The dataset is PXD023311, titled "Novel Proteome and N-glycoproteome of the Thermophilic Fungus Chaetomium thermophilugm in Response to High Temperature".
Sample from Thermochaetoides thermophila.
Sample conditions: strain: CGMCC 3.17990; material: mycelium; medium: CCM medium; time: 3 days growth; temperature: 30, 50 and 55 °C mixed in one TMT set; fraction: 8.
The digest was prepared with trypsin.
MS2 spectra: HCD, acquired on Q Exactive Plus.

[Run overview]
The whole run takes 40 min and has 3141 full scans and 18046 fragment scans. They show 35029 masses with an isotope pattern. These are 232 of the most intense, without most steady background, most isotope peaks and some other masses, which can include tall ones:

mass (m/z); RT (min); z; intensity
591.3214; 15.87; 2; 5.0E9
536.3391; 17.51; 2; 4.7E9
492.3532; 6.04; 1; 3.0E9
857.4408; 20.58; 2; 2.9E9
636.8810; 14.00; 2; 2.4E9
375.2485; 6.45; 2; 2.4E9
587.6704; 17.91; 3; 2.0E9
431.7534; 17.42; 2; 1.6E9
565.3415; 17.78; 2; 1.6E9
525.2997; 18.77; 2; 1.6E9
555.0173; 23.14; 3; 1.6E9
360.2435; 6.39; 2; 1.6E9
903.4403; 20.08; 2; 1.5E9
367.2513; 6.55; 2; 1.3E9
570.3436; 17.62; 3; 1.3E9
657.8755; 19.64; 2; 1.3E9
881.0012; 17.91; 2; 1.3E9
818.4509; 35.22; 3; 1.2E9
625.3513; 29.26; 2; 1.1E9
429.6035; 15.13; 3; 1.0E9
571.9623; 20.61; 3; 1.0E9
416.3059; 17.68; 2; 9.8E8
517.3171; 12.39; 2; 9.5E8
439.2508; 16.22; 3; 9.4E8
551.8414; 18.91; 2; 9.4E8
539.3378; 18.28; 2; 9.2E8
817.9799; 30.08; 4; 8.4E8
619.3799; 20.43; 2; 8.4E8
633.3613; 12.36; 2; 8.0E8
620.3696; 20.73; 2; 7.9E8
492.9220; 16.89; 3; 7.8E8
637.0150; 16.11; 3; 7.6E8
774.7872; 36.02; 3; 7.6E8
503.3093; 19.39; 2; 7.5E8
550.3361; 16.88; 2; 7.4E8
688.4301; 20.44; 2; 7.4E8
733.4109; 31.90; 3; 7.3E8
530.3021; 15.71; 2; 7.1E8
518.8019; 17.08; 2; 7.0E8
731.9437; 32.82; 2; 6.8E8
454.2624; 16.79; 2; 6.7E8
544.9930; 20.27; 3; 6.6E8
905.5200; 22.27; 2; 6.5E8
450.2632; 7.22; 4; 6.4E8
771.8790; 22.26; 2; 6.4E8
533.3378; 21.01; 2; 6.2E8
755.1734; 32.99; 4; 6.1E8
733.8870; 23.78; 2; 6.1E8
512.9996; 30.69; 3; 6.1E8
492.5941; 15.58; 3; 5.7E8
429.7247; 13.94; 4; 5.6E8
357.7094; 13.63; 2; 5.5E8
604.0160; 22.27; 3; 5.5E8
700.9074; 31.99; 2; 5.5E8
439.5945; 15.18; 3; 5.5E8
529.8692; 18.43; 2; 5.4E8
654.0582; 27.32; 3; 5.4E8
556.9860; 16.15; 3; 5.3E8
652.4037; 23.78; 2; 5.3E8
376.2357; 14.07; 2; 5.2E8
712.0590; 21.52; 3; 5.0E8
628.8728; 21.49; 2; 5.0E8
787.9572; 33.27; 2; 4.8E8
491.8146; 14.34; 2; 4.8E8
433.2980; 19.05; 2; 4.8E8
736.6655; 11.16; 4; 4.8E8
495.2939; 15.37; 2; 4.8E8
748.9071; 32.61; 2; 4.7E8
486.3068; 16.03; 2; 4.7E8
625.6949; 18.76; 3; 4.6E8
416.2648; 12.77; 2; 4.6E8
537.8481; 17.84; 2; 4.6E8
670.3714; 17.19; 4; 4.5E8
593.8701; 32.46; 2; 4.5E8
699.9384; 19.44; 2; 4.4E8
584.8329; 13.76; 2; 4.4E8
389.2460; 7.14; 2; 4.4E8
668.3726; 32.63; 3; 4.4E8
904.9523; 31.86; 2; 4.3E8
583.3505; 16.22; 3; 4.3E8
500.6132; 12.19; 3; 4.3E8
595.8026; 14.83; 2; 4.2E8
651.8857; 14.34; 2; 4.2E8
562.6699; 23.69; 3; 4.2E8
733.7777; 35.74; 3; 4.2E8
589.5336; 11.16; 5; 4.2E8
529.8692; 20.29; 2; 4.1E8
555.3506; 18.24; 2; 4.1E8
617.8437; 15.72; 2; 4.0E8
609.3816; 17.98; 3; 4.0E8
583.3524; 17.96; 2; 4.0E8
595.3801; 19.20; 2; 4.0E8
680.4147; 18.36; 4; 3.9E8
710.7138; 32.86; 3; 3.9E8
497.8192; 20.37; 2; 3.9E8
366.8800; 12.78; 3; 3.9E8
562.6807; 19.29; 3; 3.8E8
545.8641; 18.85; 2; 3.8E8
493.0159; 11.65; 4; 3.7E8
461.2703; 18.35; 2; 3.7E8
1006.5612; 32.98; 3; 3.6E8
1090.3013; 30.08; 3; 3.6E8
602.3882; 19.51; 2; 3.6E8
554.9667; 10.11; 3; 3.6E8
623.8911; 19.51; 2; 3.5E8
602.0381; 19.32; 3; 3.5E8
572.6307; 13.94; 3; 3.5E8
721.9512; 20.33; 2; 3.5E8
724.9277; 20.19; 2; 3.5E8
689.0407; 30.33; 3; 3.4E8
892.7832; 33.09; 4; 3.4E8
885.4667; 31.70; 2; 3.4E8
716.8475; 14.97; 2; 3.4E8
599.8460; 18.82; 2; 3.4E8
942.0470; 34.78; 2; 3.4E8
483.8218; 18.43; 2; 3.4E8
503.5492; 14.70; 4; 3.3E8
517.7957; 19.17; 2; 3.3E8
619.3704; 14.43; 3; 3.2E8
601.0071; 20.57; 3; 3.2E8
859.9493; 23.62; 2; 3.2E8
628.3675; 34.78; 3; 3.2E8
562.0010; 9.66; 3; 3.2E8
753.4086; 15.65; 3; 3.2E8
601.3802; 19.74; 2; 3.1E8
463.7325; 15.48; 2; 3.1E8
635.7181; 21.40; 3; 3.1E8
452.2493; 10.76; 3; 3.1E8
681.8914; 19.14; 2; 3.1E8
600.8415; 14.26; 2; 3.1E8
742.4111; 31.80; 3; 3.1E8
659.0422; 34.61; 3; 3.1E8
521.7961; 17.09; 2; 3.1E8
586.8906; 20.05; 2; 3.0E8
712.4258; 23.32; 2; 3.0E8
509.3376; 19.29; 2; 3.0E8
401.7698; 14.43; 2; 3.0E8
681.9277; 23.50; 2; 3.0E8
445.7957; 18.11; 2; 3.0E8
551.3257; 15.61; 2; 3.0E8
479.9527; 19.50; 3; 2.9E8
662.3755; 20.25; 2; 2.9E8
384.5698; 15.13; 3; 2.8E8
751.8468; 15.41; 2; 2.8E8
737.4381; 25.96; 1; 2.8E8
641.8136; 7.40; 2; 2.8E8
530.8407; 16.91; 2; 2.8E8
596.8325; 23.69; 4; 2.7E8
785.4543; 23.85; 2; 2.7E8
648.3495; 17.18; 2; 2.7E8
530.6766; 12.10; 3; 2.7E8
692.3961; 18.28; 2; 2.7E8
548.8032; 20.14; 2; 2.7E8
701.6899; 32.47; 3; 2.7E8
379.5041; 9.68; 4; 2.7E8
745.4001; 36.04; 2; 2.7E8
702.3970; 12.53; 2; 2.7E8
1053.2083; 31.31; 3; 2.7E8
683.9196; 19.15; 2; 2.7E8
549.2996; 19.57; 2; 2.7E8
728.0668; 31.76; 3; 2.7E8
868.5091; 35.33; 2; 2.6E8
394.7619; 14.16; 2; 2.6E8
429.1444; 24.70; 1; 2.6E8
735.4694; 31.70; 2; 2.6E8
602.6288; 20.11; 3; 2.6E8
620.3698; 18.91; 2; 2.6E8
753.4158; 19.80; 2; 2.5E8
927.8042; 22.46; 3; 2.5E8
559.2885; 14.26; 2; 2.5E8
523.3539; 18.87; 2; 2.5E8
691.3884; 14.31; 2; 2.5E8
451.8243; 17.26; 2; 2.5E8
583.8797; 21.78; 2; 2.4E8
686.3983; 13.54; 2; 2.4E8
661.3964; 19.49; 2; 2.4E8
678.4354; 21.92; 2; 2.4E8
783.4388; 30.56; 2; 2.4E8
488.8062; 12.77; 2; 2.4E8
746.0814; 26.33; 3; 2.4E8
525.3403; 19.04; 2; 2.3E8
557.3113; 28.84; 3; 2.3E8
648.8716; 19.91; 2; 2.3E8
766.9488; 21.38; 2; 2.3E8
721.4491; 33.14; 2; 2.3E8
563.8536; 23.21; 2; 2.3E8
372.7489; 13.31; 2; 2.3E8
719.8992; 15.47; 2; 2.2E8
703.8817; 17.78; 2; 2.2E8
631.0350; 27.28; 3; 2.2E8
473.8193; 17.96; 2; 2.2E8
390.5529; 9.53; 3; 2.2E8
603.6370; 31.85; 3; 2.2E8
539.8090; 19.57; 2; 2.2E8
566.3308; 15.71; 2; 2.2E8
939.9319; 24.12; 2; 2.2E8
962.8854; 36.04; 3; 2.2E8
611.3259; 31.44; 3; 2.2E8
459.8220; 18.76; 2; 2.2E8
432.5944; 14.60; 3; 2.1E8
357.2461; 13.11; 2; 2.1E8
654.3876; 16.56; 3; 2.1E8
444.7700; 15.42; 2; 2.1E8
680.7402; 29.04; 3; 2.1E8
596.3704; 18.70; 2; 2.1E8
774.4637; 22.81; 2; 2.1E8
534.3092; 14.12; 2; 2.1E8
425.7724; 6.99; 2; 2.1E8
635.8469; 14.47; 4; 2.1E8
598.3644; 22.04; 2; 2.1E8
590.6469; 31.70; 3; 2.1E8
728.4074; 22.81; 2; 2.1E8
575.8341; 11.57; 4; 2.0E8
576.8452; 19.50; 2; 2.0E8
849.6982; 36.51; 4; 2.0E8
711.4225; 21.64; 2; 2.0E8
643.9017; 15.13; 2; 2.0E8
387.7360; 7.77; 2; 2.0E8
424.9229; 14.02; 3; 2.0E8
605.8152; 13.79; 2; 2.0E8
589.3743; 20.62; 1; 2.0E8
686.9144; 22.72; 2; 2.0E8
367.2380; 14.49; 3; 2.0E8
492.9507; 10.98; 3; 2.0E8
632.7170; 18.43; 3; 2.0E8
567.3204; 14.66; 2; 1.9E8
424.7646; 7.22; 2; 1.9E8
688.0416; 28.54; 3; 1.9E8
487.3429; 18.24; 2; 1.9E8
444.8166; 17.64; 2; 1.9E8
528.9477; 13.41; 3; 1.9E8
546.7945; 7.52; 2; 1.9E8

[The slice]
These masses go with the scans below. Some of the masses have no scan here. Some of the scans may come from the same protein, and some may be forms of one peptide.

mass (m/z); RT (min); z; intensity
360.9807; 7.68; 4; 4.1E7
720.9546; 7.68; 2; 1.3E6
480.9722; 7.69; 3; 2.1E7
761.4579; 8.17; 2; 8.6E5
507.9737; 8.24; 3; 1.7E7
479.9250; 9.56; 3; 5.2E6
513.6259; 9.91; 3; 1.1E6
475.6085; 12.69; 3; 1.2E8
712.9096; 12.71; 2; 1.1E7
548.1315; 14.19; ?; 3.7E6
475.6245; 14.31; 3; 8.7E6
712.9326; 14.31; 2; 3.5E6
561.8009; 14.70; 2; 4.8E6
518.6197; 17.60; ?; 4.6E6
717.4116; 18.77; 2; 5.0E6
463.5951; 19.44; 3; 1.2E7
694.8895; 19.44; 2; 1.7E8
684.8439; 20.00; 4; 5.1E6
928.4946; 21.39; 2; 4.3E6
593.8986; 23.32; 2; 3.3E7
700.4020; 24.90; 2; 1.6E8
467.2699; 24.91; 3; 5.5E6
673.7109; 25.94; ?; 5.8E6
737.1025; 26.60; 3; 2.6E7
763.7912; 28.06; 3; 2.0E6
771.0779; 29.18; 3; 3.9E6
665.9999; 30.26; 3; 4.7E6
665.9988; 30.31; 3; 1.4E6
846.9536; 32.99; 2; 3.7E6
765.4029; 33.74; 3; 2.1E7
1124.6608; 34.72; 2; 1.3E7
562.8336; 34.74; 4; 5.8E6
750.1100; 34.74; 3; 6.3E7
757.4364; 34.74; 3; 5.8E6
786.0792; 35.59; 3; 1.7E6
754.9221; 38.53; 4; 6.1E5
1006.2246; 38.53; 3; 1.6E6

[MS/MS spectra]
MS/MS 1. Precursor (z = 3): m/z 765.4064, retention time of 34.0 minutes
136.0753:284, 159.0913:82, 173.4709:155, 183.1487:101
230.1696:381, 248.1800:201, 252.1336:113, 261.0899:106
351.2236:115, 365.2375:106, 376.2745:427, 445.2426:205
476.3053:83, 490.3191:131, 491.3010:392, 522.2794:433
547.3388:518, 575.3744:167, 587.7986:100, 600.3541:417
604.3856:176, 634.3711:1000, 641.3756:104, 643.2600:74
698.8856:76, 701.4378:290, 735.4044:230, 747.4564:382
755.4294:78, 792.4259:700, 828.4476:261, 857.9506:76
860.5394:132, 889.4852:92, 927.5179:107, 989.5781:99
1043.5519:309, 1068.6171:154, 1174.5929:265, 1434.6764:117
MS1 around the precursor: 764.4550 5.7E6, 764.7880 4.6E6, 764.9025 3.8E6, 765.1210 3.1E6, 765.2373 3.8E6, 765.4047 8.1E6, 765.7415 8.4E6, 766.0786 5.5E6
Fragment assignments:
230.1696  whole tag
252.1336  internal GPP
261.0899  internal ME
376.2745  y1
476.3053  b2
490.3191  y2
547.3388  y3
575.3744  b3
634.3711  y4
643.2600  internal PPGMME
735.4044  b4
747.4564  y5
792.4259  b5
860.5394  y6
889.4852  b6
989.5781  y7
1043.5519  b8
1174.5929  b9
1434.6764  b11
Peptide candidates:
1. [+229.1629]-VFVC[+57.0215]GPPGMMELISGNK[+229.1629], high
Protein: NADH-cytochrome b5 reductase (CTHT_0060350, G0SF05, Chaetomium thermophilum)

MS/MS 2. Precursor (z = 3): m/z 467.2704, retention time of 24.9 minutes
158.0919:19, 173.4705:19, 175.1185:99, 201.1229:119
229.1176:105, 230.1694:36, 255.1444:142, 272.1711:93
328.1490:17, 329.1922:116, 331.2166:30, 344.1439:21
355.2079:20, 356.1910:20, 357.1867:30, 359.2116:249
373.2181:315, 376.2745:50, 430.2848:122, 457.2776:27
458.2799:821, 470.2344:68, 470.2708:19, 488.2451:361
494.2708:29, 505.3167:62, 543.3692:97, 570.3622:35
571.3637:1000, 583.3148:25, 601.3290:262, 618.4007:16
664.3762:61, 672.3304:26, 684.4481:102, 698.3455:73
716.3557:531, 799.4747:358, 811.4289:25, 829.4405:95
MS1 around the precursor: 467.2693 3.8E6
Fragment assignments:
158.0919  y1-NH3
175.1185  y1
201.1229  internal ID-CO
229.1176  internal ID
230.1694  whole tag
255.1444  y2-NH3
272.1711  y2
331.2166  a1
344.1439  internal DLD
355.2079  y3-H2O
356.1910  y3-NH3
359.2116  b1
373.2181  y3
430.2848  a2
458.2799  b2
470.2344  y4-H2O
488.2451  y4
543.3692  a3
571.3637  b3
583.3148  y5-H2O
601.3290  y5
684.4481  b4
698.3455  y6-H2O
716.3557  y6
799.4747  b5
811.4289  y7-H2O
829.4405  y7
Peptide candidates:
1. [+229.1629]-EVIIDLDTPR, high
Protein: Glutathione S-transferase-like protein (CTHT_0011210, G0S0T9, Chaetomium thermophilum)

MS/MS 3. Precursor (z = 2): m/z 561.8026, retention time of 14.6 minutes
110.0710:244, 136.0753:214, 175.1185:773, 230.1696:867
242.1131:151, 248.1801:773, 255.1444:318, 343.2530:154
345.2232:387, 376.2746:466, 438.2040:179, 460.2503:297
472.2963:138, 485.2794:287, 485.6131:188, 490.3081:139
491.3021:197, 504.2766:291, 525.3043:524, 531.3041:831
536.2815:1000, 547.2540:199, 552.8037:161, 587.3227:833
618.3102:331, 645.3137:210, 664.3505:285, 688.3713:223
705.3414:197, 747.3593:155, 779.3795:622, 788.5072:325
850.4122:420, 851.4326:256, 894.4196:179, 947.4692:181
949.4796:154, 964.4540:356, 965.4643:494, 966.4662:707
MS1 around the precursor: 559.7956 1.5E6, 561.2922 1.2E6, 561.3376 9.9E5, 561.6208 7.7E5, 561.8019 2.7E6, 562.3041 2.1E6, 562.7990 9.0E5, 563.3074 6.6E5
Fragment assignments:
136.0753  immonium Y
175.1185  y1
230.1696  whole tag
255.1444  y2-NH3
343.2530  b1
472.2963  b2
536.2815  y4
587.3227  b3
688.3713  b4
851.4326  b5
Peptide candidates:
1. [+229.1629]-LEN[+0.9840]TYPR, high
Protein: NADH-cytochrome b5 reductase (CTHT_0060350, G0SF05, Chaetomium thermophilum)

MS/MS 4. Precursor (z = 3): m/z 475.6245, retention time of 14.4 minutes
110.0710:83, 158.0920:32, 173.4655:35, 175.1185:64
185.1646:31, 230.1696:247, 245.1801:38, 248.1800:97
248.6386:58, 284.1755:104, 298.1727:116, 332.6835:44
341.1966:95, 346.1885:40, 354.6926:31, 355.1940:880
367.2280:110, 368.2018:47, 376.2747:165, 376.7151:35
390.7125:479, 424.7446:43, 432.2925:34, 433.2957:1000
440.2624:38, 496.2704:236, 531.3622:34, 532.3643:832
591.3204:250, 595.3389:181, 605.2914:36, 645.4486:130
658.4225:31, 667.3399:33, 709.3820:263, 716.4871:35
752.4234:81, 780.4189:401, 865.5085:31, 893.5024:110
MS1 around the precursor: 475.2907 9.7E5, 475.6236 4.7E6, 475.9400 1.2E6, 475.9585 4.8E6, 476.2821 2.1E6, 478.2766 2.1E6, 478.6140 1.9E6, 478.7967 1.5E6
Fragment assignments:
110.0710  immonium H
230.1696  whole tag
248.6386  b2²⁺
298.1727  b3²⁺
346.1885  b4-H2O²⁺
355.1940  b4²⁺
367.2280  b1
376.2747  y1
390.7125  b5²⁺
433.2957  y2
496.2704  b2
532.3643  y3
595.3389  b3
645.4486  y4
709.3820  b4
716.4871  y5
752.4234  a5
780.4189  b5
865.5085  a6
893.5024  b6
Peptide candidates:
1. [+229.1629]-HEVNALVGK[+229.1629], high
Protein: GPI transamidase-like protein (CTHT_0048720, G0SB33, Chaetomium thermophilum)

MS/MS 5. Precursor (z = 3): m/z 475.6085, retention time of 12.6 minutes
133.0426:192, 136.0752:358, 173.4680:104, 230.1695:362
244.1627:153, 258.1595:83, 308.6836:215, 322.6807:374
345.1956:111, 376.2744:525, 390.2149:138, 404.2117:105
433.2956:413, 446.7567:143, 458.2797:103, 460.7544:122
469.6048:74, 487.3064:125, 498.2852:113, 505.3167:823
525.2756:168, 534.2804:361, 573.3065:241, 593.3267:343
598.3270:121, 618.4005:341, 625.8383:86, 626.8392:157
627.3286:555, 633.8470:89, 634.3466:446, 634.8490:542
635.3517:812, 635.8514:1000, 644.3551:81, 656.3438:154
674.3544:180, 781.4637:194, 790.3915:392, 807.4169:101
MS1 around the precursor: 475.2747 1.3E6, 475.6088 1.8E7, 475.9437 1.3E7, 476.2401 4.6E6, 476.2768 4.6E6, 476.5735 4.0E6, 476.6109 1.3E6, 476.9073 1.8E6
Fragment assignments:
136.0752  immonium Y
230.1695  whole tag
258.1595  b2²⁺
322.6807  b3²⁺
376.2744  y1
404.2117  b4²⁺
460.7544  b5²⁺
469.6048  parent-H2O³⁺
487.3064  y2-H2O
498.2852  b2-NH3
505.3167  y2
525.2756  b6²⁺
618.4005  y3
627.3286  b3-NH3
644.3551  b3
781.4637  y4
790.3915  b4-NH3
807.4169  b4
Peptide candidates:
1. [+229.1629]-REEYLEK[+229.1629], high
Protein: Uncharacterized protein (CTHT_0032660, G0S589, Chaetomium thermophilum)

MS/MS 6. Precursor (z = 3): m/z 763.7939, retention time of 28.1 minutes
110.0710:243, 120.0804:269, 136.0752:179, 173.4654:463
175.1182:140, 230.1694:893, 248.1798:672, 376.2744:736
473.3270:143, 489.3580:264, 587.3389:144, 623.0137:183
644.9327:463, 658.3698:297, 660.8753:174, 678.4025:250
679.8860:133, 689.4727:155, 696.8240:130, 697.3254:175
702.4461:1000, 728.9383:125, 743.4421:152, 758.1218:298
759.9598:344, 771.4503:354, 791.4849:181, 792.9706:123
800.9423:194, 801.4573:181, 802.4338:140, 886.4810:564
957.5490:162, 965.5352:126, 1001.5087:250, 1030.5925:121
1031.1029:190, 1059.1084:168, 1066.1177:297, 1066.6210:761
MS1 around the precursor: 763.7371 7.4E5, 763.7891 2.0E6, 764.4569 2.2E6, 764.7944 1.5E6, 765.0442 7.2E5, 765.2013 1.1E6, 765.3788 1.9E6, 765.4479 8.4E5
Fragment assignments:
230.1694  whole tag
376.2744  y1
489.3580  y2
644.9327  y7²⁺
658.3698  b4
679.8860  b8²⁺
689.4727  y4
702.4461  y8²⁺
758.1218  parent-NH3³⁺
759.9598  y9²⁺
771.4503  b5
800.9423  b10²⁺
886.4810  b6
957.5490  b13²⁺
1001.5087  b7
Peptide candidates:
1. [+229.1629]-SNVQIN[+0.9840]DK[+229.1629]LESILK[+229.1629], high
Protein: GPI transamidase-like protein (CTHT_0048720, G0SB33, Chaetomium thermophilum)

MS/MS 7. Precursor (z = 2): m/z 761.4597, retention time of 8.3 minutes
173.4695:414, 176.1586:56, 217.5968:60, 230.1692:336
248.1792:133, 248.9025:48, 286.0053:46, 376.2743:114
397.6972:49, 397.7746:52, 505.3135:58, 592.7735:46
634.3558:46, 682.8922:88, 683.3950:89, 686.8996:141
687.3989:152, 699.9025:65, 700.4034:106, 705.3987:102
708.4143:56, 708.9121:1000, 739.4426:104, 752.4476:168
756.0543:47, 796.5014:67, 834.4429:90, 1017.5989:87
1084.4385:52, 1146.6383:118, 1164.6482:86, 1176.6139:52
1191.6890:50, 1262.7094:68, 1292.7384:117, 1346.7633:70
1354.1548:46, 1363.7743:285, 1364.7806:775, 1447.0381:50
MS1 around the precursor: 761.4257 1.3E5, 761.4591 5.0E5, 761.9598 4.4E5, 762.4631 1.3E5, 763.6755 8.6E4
Fragment assignments:
230.1692  whole tag
376.2743  y1
505.3135  y2
634.3558  y3
687.3989  y4-H2O
705.3987  y4
752.4476  parent-H2O²⁺
834.4429  y5
1017.5989  b5
1146.6383  b6
1191.6890  y6
Peptide candidates:
1. [+229.1629]-TK[+229.1629]EAEEK[+229.1629], high
Protein: Methyltransferase-like protein (CTHT_0004390, G0RZV9, Chaetomium thermophilum)

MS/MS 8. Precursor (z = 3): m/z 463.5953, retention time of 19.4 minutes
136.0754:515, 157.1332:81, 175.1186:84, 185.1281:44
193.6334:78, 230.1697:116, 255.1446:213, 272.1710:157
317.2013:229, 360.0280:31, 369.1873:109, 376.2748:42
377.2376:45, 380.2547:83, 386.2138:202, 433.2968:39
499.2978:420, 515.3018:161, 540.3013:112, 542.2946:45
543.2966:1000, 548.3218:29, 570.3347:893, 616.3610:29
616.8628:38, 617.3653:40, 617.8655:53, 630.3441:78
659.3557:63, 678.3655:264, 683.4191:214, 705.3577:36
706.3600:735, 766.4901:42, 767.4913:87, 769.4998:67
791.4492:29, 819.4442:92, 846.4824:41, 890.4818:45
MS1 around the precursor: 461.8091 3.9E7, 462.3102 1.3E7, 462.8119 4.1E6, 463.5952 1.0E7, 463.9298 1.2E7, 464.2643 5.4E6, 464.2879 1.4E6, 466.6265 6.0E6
Fragment assignments:
136.0754  immonium Y
157.1332  internal LA-CO
175.1186  y1
185.1281  internal LA
230.1697  whole tag
255.1446  y2-NH3
272.1710  y2
317.2013  b1
369.1873  y3-NH3
386.2138  y3
499.2978  y4
515.3018  a3
543.2966  b3
570.3347  y5
678.3655  a4
683.4191  y6
706.3600  b4
791.4492  a5
819.4442  b5
846.4824  y7
890.4818  b6
Peptide candidates:
1. [+229.1629]-SPEYLAINPR, high
Protein: Glutathione S-transferase-like protein (CTHT_0011210, G0S0T9, Chaetomium thermophilum)

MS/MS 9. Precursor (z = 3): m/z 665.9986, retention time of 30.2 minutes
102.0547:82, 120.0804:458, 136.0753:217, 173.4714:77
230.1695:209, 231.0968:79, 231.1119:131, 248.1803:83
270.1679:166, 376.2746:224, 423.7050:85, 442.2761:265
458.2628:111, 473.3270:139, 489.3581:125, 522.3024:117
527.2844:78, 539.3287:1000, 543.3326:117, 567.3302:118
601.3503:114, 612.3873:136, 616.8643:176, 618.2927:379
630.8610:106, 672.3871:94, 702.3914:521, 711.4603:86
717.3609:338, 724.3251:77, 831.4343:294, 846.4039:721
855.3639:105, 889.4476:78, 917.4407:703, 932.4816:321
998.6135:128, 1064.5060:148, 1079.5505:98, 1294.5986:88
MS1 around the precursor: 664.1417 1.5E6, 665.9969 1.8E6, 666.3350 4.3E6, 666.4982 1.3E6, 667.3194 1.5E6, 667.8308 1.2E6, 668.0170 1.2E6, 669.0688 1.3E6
Fragment assignments:
102.0547  immonium E
120.0804  immonium F
136.0753  immonium Y
230.1695  whole tag
231.0968  internal TE
270.1679  y5²⁺
442.2761  y4
458.2628  b2
522.3024  y5-NH3
539.3287  y5
618.2927  b3
702.3914  y6
717.3609  b4
831.4343  y7
846.4039  b5
889.4476  a6
917.4407  b6
932.4816  y8
1064.5060  b7
1079.5505  y9
1294.5986  b9
Peptide candidates:
1. [+229.1629]-PMC[+57.0215]VEAFTEYPPLGR, high
Protein: Elongation factor 1-alpha (CTHT_0012210, G0S136, Chaetomium thermophilum)

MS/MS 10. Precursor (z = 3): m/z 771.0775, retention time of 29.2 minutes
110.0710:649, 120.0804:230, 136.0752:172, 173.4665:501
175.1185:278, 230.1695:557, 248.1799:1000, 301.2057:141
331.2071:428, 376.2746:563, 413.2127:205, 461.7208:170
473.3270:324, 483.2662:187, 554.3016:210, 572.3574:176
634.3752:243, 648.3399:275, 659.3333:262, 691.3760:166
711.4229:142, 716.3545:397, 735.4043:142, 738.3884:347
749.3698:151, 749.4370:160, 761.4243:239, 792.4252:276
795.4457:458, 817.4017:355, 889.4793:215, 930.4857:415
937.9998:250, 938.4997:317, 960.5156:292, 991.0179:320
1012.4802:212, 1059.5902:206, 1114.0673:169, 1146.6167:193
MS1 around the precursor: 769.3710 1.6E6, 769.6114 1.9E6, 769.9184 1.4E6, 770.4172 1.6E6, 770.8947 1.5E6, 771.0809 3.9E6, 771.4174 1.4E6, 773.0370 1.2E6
Fragment assignments:
120.0804  immonium F
230.1695  whole tag
376.2746  y1
634.3752  y4
735.4043  b4
792.4252  b5
889.4793  b6
Peptide candidates:
1. [+229.1629]-VFVC[+57.0215]GPPGMM[+15.9949]ELISGNK[+229.1629] with an M+1 precursor, very low
2. [+229.1629]-VFVC[+57.0215]GPPGM[+15.9949]MELISGNK[+229.1629] with an M+1 precursor, very low
Protein: NADH-cytochrome b5 reductase (CTHT_0060350, G0SF05, Chaetomium thermophilum), if the peptide is right

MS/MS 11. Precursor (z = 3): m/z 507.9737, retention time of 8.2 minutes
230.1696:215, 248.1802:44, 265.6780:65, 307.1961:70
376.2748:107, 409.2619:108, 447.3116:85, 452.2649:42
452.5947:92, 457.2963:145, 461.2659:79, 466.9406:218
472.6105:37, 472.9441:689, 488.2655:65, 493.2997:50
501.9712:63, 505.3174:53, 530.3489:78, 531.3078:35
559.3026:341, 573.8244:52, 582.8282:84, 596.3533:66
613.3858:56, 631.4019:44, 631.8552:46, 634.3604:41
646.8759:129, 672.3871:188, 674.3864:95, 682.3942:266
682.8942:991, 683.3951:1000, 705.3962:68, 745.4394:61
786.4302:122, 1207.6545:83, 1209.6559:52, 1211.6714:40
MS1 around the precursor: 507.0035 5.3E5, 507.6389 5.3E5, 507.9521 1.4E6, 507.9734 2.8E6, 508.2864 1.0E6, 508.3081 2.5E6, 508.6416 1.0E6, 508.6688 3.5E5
The same neutral mass as scan 7, in a different charge state and at about the same time. Shared peaks include scan 7's y1, y2, y3 and y4.
Fragment assignments:
230.1696  whole tag
376.2748  y1
409.2619  b3²⁺
501.9712  parent-H2O³⁺
505.3174  y2
573.8244  b6²⁺
596.3533  y6²⁺
634.3604  y3
705.3962  y4
Peptide candidates:
1. [+229.1629]-TK[+229.1629]EAEEK[+229.1629], fairly high
Protein: Methyltransferase-like protein (CTHT_0004390, G0RZV9, Chaetomium thermophilum)

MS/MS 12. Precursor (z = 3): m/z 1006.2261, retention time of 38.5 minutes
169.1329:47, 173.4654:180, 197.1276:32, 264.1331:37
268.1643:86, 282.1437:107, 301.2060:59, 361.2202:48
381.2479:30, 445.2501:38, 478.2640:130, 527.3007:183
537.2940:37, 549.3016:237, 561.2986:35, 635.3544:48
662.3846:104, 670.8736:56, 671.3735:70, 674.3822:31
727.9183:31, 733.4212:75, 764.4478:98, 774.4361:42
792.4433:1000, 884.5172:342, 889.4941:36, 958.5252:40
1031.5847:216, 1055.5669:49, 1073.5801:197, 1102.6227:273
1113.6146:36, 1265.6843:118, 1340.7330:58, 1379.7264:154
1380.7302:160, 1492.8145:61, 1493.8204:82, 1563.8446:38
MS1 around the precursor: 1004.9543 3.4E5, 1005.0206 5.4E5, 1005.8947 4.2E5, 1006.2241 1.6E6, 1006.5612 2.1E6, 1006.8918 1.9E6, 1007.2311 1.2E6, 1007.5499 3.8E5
Fragment assignments:
169.1329  internal PV-CO
197.1276  internal PV
264.1331  internal PPS-H2O
268.1643  internal PVA
282.1437  internal PPS
301.2060  b1
361.2202  y3
381.2479  internal PVAL
478.2640  internal PPSPV
527.3007  b3
549.3016  internal PPSPVA
561.2986  y5
674.3822  y6
764.4478  a6
774.4361  b6-H2O
792.4433  b6
884.5172  y8
889.4941  b7
1031.5847  y9
1055.5669  b9-H2O
1073.5801  b9
1102.6227  y10
1265.6843  y11
1340.7330  b12
1379.7264  y12
1380.7302  y12 M+1
1492.8145  y13
1493.8204  y13 M+1
1563.8446  y14
Peptide candidates:
1. [+229.1629]-APEPPAPPSPVALALNYAFPLLAESVR, high
Protein: Peroxisomal membrane protein pex17-like protein (CTHT_0069430, G0SHB5, Chaetomium thermophilum)

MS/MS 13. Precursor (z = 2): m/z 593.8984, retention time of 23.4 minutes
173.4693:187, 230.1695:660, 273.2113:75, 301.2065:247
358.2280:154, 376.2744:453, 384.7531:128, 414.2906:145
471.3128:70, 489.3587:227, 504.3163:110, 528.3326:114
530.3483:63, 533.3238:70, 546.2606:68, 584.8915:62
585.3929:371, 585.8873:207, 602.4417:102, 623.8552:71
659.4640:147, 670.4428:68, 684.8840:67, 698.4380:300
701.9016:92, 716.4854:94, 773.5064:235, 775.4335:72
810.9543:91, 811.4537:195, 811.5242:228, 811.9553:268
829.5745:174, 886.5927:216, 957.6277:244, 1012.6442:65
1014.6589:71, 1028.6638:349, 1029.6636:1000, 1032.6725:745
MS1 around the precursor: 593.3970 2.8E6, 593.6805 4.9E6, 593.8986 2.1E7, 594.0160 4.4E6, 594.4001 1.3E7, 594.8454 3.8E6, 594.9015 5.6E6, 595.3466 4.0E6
Fragment assignments:
230.1695  whole tag
273.2113  a1
301.2065  b1
376.2744  y1
414.2906  b2
489.3587  y2
528.3326  b3
584.8915  parent-H2O²⁺
602.4417  y3
659.4640  y4
670.4428  a5
698.4380  b5
773.5064  y5
811.5242  b6
886.5927  y6
Peptide candidates:
1. [+229.1629]-ALNGLIK[+229.1629], high
Protein: Glutathione S-transferase-like protein (CTHT_0011210, G0S0T9, Chaetomium thermophilum)

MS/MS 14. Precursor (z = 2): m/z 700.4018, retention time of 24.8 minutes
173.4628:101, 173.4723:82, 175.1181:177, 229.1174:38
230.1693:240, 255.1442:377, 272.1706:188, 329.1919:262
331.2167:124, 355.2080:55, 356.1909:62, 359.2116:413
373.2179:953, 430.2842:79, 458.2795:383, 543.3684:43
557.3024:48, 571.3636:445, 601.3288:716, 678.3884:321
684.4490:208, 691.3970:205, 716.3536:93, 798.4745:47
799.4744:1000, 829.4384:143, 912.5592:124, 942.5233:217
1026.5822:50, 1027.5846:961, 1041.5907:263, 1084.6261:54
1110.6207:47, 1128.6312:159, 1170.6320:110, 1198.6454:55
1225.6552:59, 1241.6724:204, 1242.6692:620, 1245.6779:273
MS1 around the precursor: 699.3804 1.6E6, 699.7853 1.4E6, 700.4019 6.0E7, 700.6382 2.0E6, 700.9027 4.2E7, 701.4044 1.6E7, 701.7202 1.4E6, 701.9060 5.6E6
Same neutral mass as scan 2, in a different charge state and at about the same time. The peaks in common include scan 2's b4, b5, y1, y2, y3, y5, y6 and y7.
Fragment assignments:
175.1181  y1
229.1174  internal ID
230.1693  whole tag
255.1442  y2-NH3
272.1706  y2
331.2167  a1
355.2080  y3-H2O
356.1909  y3-NH3
359.2116  b1
373.2179  y3
430.2842  a2
458.2795  b2
543.3684  a3
571.3636  b3
601.3288  y5
684.4490  b4
691.3970  parent-H2O²⁺
716.3536  y6
799.4744  b5
829.4384  y7
912.5592  b6
942.5233  y8
1027.5846  b7
1041.5907  y9
1110.6207  b8-H2O
1128.6312  b8
Peptide candidates:
1. [+229.1629]-EVIIDLDTPR, high
Protein: Glutathione S-transferase-like protein (CTHT_0011210, G0S0T9, Chaetomium thermophilum)

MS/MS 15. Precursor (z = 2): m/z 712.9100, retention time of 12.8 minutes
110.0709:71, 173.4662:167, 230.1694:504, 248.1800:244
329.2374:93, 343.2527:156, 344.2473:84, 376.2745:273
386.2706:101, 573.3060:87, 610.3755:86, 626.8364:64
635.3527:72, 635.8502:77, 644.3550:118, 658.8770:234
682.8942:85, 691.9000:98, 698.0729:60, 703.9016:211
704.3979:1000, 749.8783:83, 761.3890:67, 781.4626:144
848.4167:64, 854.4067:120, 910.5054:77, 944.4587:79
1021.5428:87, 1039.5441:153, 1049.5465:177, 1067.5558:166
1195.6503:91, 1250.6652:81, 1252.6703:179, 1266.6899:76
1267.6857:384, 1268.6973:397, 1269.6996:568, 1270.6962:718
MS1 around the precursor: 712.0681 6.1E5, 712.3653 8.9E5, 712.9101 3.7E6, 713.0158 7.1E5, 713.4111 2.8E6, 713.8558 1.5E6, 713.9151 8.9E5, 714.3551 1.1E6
Same neutral mass as scan 5, in a different charge state and at about the same time. Recurring here: scan 5's b3, y1 and y4.
Fragment assignments:
230.1694  whole tag
376.2745  y1
386.2706  b1
644.3550  b3
703.9016  parent-H2O²⁺
704.3979  parent-NH3²⁺
781.4626  y4
910.5054  y5
1021.5428  y6-H2O
1039.5441  y6
1049.5465  b6
Peptide candidates:
1. [+229.1629]-REEYLEK[+229.1629], fairly high
Protein: Uncharacterized protein (CTHT_0032660, G0S589, Chaetomium thermophilum)

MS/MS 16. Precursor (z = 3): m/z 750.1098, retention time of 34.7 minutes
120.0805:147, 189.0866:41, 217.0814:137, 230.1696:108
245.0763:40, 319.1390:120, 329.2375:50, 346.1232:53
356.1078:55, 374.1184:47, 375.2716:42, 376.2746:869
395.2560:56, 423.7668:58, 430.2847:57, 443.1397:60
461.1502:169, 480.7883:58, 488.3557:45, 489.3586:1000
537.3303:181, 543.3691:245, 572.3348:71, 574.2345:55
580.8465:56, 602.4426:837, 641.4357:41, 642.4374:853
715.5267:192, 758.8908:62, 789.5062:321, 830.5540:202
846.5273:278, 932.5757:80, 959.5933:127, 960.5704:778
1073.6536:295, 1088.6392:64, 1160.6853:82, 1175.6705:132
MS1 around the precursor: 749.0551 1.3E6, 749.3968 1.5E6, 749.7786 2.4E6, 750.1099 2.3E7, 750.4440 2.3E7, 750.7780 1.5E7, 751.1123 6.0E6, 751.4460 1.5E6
Fragment assignments:
120.0805  immonium F
189.0866  internal SE-CO
217.0814  internal SE
230.1696  whole tag
245.0763  internal ED
319.1390  internal FGN
329.2375  b1
346.1232  internal SEE
356.1078  internal EED-H2O
374.1184  internal EED
376.2746  y1
430.2847  b2
461.1502  internal SEED
489.3586  y2
543.3691  b3
602.4426  y3
642.4374  b4
715.5267  y4
789.5062  b5
830.5540  y5
846.5273  b6
932.5757  a7
959.5933  y6
960.5704  b7
1073.6536  b8
1088.6392  y7
1160.6853  b9
1175.6705  y8
Peptide candidates:
1. [+229.1629]-VTLVFGNISEEDILLK[+229.1629], high
Protein: NADH-cytochrome b5 reductase (CTHT_0060350, G0SF05, Chaetomium thermophilum)

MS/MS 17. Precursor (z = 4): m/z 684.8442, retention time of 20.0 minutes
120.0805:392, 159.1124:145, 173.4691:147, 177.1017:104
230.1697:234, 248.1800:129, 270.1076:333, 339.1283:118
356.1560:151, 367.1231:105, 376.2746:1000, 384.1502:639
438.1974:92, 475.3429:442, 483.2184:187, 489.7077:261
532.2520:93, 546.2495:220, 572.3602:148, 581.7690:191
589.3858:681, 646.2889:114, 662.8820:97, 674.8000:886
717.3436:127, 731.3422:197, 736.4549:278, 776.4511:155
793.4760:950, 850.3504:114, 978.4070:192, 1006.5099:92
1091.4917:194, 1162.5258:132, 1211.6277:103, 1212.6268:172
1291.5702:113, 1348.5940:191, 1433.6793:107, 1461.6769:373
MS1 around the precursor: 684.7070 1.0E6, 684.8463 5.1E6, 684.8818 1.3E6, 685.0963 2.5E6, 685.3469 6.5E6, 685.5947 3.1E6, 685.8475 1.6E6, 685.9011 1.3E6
Fragment assignments:
120.0805  immonium F
159.1124  a2
230.1697  whole tag
270.1076  internal PGD
376.2746  y1
384.1502  internal PGDN
475.3429  y2
483.2184  internal PGDNV
489.7077  b8²⁺
546.2495  b9²⁺
572.3602  y3-NH3
581.7690  b10²⁺
589.3858  y3
646.2889  b11²⁺
674.8000  b12²⁺
731.3422  b13²⁺
736.4549  y4
776.4511  y5-NH3
793.4760  y5
850.3504  b7
978.4070  b8
1091.4917  b9
1162.5258  b10
1291.5702  b11
1348.5940  b12
1433.6793  a13
1461.6769  b13
Peptide candidates:
1. SVEMHHEQLAEGLPGDNVGFNVK[+229.1629], high
Protein: Elongation factor 1-alpha (CTHT_0012210, G0S136, Chaetomium thermophilum)

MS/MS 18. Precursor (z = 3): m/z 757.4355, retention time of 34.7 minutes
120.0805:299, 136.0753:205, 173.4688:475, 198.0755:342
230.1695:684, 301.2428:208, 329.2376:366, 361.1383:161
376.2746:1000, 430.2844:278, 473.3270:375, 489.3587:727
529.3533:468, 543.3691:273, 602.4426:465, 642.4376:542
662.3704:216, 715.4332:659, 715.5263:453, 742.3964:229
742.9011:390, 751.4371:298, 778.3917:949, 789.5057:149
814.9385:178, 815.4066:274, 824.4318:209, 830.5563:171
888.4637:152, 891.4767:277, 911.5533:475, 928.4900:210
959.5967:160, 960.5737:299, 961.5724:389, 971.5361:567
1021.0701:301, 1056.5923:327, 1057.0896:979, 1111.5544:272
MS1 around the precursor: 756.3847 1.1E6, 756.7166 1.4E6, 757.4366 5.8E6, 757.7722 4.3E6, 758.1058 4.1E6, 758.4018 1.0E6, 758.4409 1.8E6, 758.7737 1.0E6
Relative to scan 16, this peptide measures about 21.98 Da heavier. The peaks in common include that scan's b5, b7, y1, y2, y3, y4, y5 and y6.
Fragment assignments:
120.0805  immonium F
230.1695  whole tag
301.2428  a1
329.2376  b1
376.2746  y1
430.2844  b2
489.3587  y2
543.3691  b3
602.4426  y3
642.4376  b4
715.5263  y4
751.4371  parent-H2O³⁺
789.5057  b5
814.9385  y12²⁺
830.5563  y5
959.5967  y6
960.5737  b7
971.5361  y15²⁺
Peptide candidates:
1. [+229.1629]-VTLVFGNISEEDILLK[+229.1629] + a sodium ion in place of a proton (+21.982 Da) (site open), fairly high
Protein: NADH-cytochrome b5 reductase (CTHT_0060350, G0SF05, Chaetomium thermophilum)

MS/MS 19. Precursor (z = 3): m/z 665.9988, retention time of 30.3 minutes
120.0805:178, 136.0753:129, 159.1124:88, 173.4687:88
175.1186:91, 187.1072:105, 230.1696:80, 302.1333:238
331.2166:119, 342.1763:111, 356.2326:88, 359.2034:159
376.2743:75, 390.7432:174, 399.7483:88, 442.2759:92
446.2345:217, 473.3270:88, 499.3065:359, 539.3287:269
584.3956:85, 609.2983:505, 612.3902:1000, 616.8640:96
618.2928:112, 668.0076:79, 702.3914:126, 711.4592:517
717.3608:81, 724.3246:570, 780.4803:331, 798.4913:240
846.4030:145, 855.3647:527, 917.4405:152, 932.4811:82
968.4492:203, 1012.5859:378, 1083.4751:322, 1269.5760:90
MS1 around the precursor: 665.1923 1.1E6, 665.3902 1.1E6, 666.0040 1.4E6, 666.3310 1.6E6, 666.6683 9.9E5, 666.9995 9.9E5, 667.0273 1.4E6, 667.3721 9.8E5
The same precursor as scan 9 and at about the same time. Recurring here: scan 9's b3, b4, b5, b6, y4, y5, y6 and y8.
Fragment assignments:
120.0805  immonium F
136.0753  immonium Y
175.1186  y1
230.1696  whole tag
442.2759  y4
539.3287  y5
618.2928  b3
702.3914  y6
717.3608  b4
846.4030  b5
917.4405  b6
932.4811  y8
Peptide candidates:
1. [+229.1629]-PMC[+57.0215]VEAFTEYPPLGR, high
Protein: Elongation factor 1-alpha (CTHT_0012210, G0S136, Chaetomium thermophilum)

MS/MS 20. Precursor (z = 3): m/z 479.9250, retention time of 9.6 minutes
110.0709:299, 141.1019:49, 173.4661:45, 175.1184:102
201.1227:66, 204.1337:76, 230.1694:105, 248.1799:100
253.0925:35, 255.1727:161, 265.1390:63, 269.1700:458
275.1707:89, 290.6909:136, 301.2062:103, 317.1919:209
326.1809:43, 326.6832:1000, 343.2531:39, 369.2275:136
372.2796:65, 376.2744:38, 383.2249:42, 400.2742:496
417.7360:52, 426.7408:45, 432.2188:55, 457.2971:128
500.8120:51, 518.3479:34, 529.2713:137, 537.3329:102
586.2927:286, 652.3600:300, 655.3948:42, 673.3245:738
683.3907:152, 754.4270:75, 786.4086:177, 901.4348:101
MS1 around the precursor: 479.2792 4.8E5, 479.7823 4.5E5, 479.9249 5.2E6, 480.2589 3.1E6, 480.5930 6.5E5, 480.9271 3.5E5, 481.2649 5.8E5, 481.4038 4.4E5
Fragment assignments:
110.0709  immonium H
175.1184  y1
201.1227  internal IS
230.1694  whole tag
253.0925  internal HD
265.1390  y5²⁺
269.1700  b3²⁺
301.2062  b1
317.1919  y3
326.6832  b4²⁺
372.2796  a2
383.2249  b5²⁺
400.2742  b2
417.7360  b6-H2O²⁺
426.7408  b6²⁺
432.2188  y4
529.2713  y5
537.3329  b3
586.2927  y6
652.3600  b4
673.3245  y7
786.4086  y8
901.4348  y9
Peptide candidates:
1. [+229.1629]-AVHDISGPDAAR, high
Protein: Peroxisomal membrane protein pex17-like protein (CTHT_0069430, G0SHB5, Chaetomium thermophilum)

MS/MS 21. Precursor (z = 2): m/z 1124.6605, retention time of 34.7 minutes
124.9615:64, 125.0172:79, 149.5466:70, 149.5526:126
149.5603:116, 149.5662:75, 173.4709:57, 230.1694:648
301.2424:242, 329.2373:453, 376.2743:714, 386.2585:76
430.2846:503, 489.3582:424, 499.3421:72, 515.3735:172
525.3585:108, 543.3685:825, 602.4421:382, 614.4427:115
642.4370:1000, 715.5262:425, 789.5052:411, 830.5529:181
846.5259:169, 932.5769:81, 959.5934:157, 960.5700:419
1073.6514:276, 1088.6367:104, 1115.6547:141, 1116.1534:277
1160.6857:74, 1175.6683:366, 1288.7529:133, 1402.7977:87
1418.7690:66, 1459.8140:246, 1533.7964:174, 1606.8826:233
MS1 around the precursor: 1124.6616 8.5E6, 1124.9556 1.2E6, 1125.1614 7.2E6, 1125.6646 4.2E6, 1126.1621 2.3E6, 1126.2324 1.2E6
Same neutral mass as scan 16, at another charge and at about the same time. Shared peaks include scan 16's y1, y2, y3, y4, y5, y6, y7 and y8.
Fragment assignments:
230.1694  whole tag
301.2424  a1
329.2373  b1
376.2743  y1
430.2846  b2
489.3582  y2
515.3735  a3
525.3585  b3-H2O
543.3685  b3
602.4421  y3
614.4427  a4
642.4370  b4
715.5262  y4
789.5052  b5
830.5529  y5
846.5259  b6
932.5769  a7
959.5934  y6
960.5700  b7
1073.6514  b8
1088.6367  y7
1115.6547  parent-H2O²⁺
1116.1534  parent-NH3²⁺
1160.6857  b9
1175.6683  y8
1288.7529  y9
1402.7977  y10
1418.7690  b11
1459.8140  y11
1533.7964  b12
1606.8826  y12
Peptide candidates:
1. [+229.1629]-VTLVFGNISEEDILLK[+229.1629], high
Protein: NADH-cytochrome b5 reductase (CTHT_0060350, G0SF05, Chaetomium thermophilum)

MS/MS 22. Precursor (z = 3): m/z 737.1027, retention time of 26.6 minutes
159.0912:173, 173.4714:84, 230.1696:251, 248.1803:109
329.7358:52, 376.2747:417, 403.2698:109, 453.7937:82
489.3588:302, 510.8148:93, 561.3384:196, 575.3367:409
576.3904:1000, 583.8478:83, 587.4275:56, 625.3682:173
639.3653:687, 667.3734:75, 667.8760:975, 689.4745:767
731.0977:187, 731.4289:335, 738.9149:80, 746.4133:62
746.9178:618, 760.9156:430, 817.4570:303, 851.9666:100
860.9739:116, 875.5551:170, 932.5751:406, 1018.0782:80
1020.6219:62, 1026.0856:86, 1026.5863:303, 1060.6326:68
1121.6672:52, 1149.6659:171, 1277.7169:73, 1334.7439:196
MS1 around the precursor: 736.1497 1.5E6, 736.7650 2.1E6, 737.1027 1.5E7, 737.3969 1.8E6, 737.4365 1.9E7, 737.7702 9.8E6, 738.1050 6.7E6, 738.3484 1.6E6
Fragment assignments:
159.0912  immonium W
230.1696  whole tag
329.7358  b2²⁺
376.2747  y1
403.2698  b3²⁺
453.7937  b4²⁺
489.3588  y2
510.8148  b6²⁺
575.3367  b7²⁺
576.3904  y3
587.4275  b1
639.3653  b8²⁺
667.8760  b9²⁺
689.4745  y4
731.0977  parent-H2O³⁺
731.4289  parent-NH3³⁺
760.9156  b10²⁺
817.4570  b11²⁺
851.9666  b12-H2O²⁺
860.9739  b12²⁺
875.5551  y5
932.5751  y6
1020.6219  b6
1060.6326  y7
1121.6672  a7
1149.6659  b7
1277.7169  b8
1334.7439  b9
Peptide candidates:
1. [+229.1629]-K[+229.1629]AFTGGEQGWLSLK[+229.1629], high
Protein: NADH-cytochrome b5 reductase (CTHT_0060350, G0SF05, Chaetomium thermophilum)

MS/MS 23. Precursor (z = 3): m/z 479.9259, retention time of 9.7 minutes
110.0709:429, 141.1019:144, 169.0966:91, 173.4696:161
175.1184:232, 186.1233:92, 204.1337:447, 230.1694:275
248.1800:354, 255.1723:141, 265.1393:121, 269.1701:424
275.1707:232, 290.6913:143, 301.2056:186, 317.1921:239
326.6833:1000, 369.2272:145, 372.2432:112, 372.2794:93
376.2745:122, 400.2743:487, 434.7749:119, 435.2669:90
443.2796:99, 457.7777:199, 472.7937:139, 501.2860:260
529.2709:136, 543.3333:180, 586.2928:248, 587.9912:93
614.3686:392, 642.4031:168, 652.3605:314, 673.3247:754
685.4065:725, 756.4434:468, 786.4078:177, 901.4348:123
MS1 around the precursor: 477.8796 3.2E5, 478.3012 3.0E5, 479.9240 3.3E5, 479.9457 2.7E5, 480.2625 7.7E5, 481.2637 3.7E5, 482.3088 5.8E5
The same precursor as scan 20 and at about the same time. Shared peaks include that scan's y1, y3, y5, y5²⁺, y6, y7, y8 and y9.
Fragment assignments:
110.0709  immonium H
175.1184  y1
230.1694  whole tag
265.1393  y5²⁺
269.1701  b3²⁺
301.2056  b1
317.1921  y3
326.6833  b4²⁺
372.2794  a2
400.2743  b2
529.2709  y5
586.2928  y6
652.3605  b4
673.3247  y7
786.4078  y8
901.4348  y9
Peptide candidates:
1. [+229.1629]-AVHDISGPDAAR, high
Protein: Peroxisomal membrane protein pex17-like protein (CTHT_0069430, G0SHB5, Chaetomium thermophilum)

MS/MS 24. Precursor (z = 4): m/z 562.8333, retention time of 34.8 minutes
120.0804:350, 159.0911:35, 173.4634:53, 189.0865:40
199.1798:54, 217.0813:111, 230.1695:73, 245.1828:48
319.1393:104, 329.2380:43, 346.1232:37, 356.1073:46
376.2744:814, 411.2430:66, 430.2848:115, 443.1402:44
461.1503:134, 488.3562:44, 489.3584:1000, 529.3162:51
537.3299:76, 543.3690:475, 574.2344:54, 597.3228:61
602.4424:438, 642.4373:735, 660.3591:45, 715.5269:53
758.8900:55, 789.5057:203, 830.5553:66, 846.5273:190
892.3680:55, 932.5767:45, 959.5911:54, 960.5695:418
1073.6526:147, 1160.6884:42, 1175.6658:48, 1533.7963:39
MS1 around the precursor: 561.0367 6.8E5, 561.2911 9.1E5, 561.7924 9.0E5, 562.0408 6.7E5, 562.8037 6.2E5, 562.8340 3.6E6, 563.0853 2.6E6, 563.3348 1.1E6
The same neutral mass as scan 21, in a different charge state and at about the same time. Shared peaks include that scan's b12, y1, y2, y3, y4, y5, y6 and y8.
Fragment assignments:
120.0804  immonium F
189.0865  internal SE-CO
217.0813  internal SE
230.1695  whole tag
245.1828  y2²⁺
319.1393  internal FGN
329.2380  b1
346.1232  internal SEE
376.2744  y1
430.2848  b2
461.1503  internal SEED
489.3584  y2
543.3690  b3
602.4424  y3
642.4373  b4
715.5269  y4
789.5057  b5
830.5553  y5
846.5273  b6
932.5767  a7
959.5911  y6
960.5695  b7
1073.6526  b8
1160.6884  b9
1175.6658  y8
1533.7963  b12
Peptide candidates:
1. [+229.1629]-VTLVFGNISEEDILLK[+229.1629], high
Protein: NADH-cytochrome b5 reductase (CTHT_0060350, G0SF05, Chaetomium thermophilum)

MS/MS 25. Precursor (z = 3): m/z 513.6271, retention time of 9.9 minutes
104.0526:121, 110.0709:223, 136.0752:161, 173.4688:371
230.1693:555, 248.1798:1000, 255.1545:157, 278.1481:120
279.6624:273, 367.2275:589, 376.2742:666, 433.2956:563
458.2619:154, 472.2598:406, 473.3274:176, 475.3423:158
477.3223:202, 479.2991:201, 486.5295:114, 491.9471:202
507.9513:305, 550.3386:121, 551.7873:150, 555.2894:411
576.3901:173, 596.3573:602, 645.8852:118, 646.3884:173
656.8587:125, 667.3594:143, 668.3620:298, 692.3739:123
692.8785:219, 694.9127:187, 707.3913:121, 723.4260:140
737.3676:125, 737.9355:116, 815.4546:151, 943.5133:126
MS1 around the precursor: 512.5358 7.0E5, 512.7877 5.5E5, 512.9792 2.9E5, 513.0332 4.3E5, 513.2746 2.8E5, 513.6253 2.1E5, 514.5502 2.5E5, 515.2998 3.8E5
Fragment assignments:
136.0752  immonium Y
230.1693  whole tag
279.6624  b3²⁺
376.2742  y1
433.2956  y2
472.2598  b7²⁺
507.9513  parent-NH3³⁺
596.3573  y3
707.3913  y4-NH3
815.4546  b6
943.5133  b7
Peptide candidates:
1. [+229.1629]-RGDVSAQYGK[+229.1629], high
Protein: Phosphatase-like protein (CTHT_0013410, G0S1F5, Chaetomium thermophilum)

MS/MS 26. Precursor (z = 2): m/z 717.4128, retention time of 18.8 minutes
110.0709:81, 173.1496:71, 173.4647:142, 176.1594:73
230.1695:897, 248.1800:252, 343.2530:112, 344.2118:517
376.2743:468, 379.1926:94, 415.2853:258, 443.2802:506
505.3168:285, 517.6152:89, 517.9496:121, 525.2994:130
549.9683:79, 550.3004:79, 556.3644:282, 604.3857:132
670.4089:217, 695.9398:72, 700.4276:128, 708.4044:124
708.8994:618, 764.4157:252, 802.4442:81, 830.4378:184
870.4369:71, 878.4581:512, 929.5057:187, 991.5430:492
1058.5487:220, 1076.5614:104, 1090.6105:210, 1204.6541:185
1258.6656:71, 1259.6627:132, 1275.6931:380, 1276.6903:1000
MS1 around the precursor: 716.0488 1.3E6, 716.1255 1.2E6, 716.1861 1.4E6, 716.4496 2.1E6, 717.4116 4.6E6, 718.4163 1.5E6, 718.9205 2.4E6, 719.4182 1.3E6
Fragment assignments:
230.1695  whole tag
344.2118  b1
376.2743  y1
415.2853  a2
443.2802  b2
505.3168  y2
556.3644  b3
604.3857  y3
670.4089  b4
708.4044  parent-H2O²⁺
708.8994  parent-NH3²⁺
764.4157  y4
802.4442  a5
830.4378  b5
878.4581  y5
929.5057  b6
991.5430  y6
1058.5487  b7
1090.6105  y7
Peptide candidates:
1. [+229.1629]-NVLNC[+57.0215]VEK[+229.1629], high
Protein: NAD-dependent epimerase/dehydratase domain-containing protein (CTHT_0049530, G0SBA6, Chaetomium thermophilum)

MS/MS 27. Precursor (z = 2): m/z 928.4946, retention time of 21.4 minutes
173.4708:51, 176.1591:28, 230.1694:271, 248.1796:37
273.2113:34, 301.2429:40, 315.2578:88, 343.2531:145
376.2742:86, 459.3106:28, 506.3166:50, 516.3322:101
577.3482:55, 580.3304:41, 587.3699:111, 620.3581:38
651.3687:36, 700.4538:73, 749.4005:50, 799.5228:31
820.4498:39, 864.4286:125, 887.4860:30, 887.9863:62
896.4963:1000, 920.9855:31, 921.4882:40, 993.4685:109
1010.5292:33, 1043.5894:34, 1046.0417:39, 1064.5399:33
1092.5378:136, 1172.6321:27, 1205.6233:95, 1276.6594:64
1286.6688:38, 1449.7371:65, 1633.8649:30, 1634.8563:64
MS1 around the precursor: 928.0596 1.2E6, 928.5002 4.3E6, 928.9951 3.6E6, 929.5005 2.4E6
Fragment assignments:
230.1694  whole tag
315.2578  a1
343.2531  b1
376.2742  y1
459.3106  y2-CH4SO
506.3166  b2
516.3322  y3-CH4SO
580.3304  y3
587.3699  y4-CH4SO
620.3581  b3
651.3687  y4
700.4538  y5-CH4SO
749.4005  b4
799.5228  y6-CH4SO
864.4286  b5
896.4963  parent-CH4SO²⁺
993.4685  b6
1043.5894  y8-CH4SO
1064.5399  a7
1092.5378  b7
1172.6321  y9-CH4SO
1205.6233  b8
1276.6594  b9
1286.6688  y10-CH4SO
1449.7371  y11-CH4SO
Peptide candidates:
1. [+229.1629]-IYNEDEVIAGM[+15.9949]K[+229.1629], high
Protein: Glutathione S-transferase-like protein (CTHT_0011210, G0S0T9, Chaetomium thermophilum)

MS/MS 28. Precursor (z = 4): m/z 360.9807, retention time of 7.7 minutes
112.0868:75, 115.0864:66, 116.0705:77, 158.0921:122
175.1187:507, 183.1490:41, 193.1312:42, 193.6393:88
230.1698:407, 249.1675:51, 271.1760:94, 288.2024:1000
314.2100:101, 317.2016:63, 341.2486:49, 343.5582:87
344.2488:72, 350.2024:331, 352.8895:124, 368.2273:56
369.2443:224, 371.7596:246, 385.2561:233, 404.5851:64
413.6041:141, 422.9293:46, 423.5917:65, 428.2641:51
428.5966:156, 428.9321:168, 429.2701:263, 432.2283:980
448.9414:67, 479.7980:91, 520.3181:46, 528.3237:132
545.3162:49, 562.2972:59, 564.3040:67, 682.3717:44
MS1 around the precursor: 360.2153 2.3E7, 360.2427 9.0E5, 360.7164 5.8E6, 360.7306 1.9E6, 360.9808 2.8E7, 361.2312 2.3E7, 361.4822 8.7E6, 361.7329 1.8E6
Fragment assignments:
112.0868  immonium R-NH3
158.0921  y1-NH3
175.1187  y1
193.1312  y3²⁺
193.6393  b1²⁺
230.1698  whole tag
271.1760  y2-NH3
288.2024  y2
350.2024  b4²⁺
352.8895  b5³⁺
368.2273  y3-NH3
371.7596  y4²⁺
385.2561  y3
429.2701  y5²⁺
479.7980  y6²⁺
520.3181  b5-NH3²⁺
528.3237  y7²⁺
682.3717  b4-NH3
Peptide candidates:
1. [+229.1629]-RPTDK[+229.1629]PLR, high
Protein: Elongation factor 1-alpha (CTHT_0012210, G0S136, Chaetomium thermophilum)

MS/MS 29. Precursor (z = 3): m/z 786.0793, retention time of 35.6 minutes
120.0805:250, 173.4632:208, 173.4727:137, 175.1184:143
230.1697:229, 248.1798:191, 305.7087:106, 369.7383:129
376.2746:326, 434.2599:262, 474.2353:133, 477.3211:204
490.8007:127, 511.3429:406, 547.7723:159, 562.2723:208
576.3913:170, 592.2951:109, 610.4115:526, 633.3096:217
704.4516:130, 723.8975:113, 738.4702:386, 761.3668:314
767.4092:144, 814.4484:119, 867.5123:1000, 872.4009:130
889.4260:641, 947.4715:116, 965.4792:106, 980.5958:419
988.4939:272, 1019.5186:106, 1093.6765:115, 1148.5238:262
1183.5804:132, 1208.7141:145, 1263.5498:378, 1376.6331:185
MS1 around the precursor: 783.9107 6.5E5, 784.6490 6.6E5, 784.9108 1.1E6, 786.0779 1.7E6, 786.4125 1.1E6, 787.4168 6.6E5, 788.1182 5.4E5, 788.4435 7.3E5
Fragment assignments:
175.1184  y1
230.1697  whole tag
511.3429  b3
562.2723  y4
610.4115  b4
633.3096  y5
738.4702  b5
761.3668  y6
867.5123  b6
872.4009  y7-NH3
889.4260  y7
980.5958  b7
988.4939  y8
1093.6765  b8
1148.5238  y9
1208.7141  b9
1263.5498  y10
1376.6331  y11
Peptide candidates:
1. [+229.1629]-PALVQELLDC[+57.0215]VQQASHYR, high
Protein: H/ACA ribonucleoprotein complex subunit 2 (CTHT_0066810, G0SGM0, Chaetomium thermophilum)

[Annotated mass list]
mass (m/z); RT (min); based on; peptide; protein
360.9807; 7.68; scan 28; [+229.1629]-RPTDK[+229.1629]PLR; Elongation factor 1-alpha (G0S136)
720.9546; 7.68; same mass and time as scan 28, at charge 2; [+229.1629]-RPTDK[+229.1629]PLR; Elongation factor 1-alpha (G0S136)
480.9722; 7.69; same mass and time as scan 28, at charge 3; [+229.1629]-RPTDK[+229.1629]PLR; Elongation factor 1-alpha (G0S136)
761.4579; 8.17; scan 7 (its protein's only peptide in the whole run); [+229.1629]-TK[+229.1629]EAEEK[+229.1629]; Methyltransferase-like protein (G0RZV9) (rests on one peptide)
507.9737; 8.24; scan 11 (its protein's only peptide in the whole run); [+229.1629]-TK[+229.1629]EAEEK[+229.1629]; Methyltransferase-like protein (G0RZV9) (rests on one peptide)
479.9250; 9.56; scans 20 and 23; [+229.1629]-AVHDISGPDAAR; Peroxisomal membrane protein pex17-like protein (G0SHB5)
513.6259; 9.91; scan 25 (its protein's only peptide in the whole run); [+229.1629]-RGDVSAQYGK[+229.1629]; Phosphatase-like protein (G0S1F5) (rests on one peptide)
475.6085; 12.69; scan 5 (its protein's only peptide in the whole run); [+229.1629]-REEYLEK[+229.1629]; Uncharacterized protein (G0S589) (rests on one peptide)
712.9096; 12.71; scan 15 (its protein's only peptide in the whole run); [+229.1629]-REEYLEK[+229.1629]; Uncharacterized protein (G0S589) (rests on one peptide)
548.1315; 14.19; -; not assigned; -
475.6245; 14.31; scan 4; [+229.1629]-HEVNALVGK[+229.1629]; GPI transamidase-like protein (G0SB33)
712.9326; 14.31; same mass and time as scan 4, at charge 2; [+229.1629]-HEVNALVGK[+229.1629]; GPI transamidase-like protein (G0SB33)
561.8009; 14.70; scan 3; [+229.1629]-LEN[+0.9840]TYPR; NADH-cytochrome b5 reductase (G0SF05)
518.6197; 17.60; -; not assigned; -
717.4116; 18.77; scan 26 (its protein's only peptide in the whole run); [+229.1629]-NVLNC[+57.0215]VEK[+229.1629]; NAD-dependent epimerase/dehydratase domain-containing protein (G0SBA6) (rests on one peptide)
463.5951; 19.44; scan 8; [+229.1629]-SPEYLAINPR; Glutathione S-transferase-like protein (G0S0T9)
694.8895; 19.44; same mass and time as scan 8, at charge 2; [+229.1629]-SPEYLAINPR; Glutathione S-transferase-like protein (G0S0T9)
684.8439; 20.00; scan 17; SVEMHHEQLAEGLPGDNVGFNVK[+229.1629]; Elongation factor 1-alpha (G0S136)
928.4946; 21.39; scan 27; [+229.1629]-IYNEDEVIAGM[+15.9949]K[+229.1629]; Glutathione S-transferase-like protein (G0S0T9)
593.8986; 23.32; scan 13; [+229.1629]-ALNGLIK[+229.1629]; Glutathione S-transferase-like protein (G0S0T9)
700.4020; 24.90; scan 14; [+229.1629]-EVIIDLDTPR; Glutathione S-transferase-like protein (G0S0T9)
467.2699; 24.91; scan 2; [+229.1629]-EVIIDLDTPR; Glutathione S-transferase-like protein (G0S0T9)
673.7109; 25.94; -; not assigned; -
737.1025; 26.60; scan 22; [+229.1629]-K[+229.1629]AFTGGEQGWLSLK[+229.1629]; NADH-cytochrome b5 reductase (G0SF05)
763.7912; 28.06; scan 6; [+229.1629]-SNVQIN[+0.9840]DK[+229.1629]LESILK[+229.1629]; GPI transamidase-like protein (G0SB33)
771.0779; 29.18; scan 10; [+229.1629]-VFVC[+57.0215]GPPGMM[+15.9949]ELISGNK[+229.1629] with an M+1 precursor (only a guess); NADH-cytochrome b5 reductase (G0SF05), if the peptide is right
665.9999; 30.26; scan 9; [+229.1629]-PMC[+57.0215]VEAFTEYPPLGR; Elongation factor 1-alpha (G0S136)
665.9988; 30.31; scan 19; [+229.1629]-PMC[+57.0215]VEAFTEYPPLGR; Elongation factor 1-alpha (G0S136)
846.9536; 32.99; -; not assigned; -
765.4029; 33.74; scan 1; [+229.1629]-VFVC[+57.0215]GPPGMMELISGNK[+229.1629]; NADH-cytochrome b5 reductase (G0SF05)
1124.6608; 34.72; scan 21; [+229.1629]-VTLVFGNISEEDILLK[+229.1629]; NADH-cytochrome b5 reductase (G0SF05)
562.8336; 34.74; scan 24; [+229.1629]-VTLVFGNISEEDILLK[+229.1629]; NADH-cytochrome b5 reductase (G0SF05)
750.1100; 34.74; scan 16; [+229.1629]-VTLVFGNISEEDILLK[+229.1629]; NADH-cytochrome b5 reductase (G0SF05)
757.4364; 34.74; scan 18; [+229.1629]-VTLVFGNISEEDILLK[+229.1629] + a sodium ion in place of a proton (+21.982 Da) (site open); NADH-cytochrome b5 reductase (G0SF05)
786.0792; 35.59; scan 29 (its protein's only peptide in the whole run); [+229.1629]-PALVQELLDC[+57.0215]VQQASHYR; H/ACA ribonucleoprotein complex subunit 2 (G0SGM0) (rests on one peptide)
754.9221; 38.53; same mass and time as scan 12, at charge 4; [+229.1629]-APEPPAPPSPVALALNYAFPLLAESVR; Peroxisomal membrane protein pex17-like protein (G0SHB5)
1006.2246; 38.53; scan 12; [+229.1629]-APEPPAPPSPVALALNYAFPLLAESVR; Peroxisomal membrane protein pex17-like protein (G0SHB5)

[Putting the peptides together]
- Scans 1, 3, 16, 18, 21, 22 and 24: 4 peptides of NADH-cytochrome b5 reductase (CTHT_0060350, G0SF05, Chaetomium thermophilum). These scans cover residues 91-104, 239-254, 260-266 and 307-323 of its 349 residues. Scan 10 may belong here too.
- Scans 2, 8, 13, 14 and 27: 4 peptides of Glutathione S-transferase-like protein (CTHT_0011210, G0S0T9, Chaetomium thermophilum). These scans cover residues 35-54, 135-141 and 214-225 of its 234 residues.
- Scans 4 and 6: 2 peptides of GPI transamidase-like protein (CTHT_0048720, G0SB33, Chaetomium thermophilum). These scans cover residues 342-364 of its 867 residues.
- Scans 9, 17, 19 and 28: 3 peptides of Elongation factor 1-alpha (CTHT_0012210, G0S136, Chaetomium thermophilum). These scans cover residues 239-246, 290-312 and 408-422 of its 460 residues.
- Scans 12, 20 and 23: 2 peptides of Peroxisomal membrane protein pex17-like protein (CTHT_0069430, G0SHB5, Chaetomium thermophilum). These scans cover residues 183-209 and 621-632 of its 728 residues.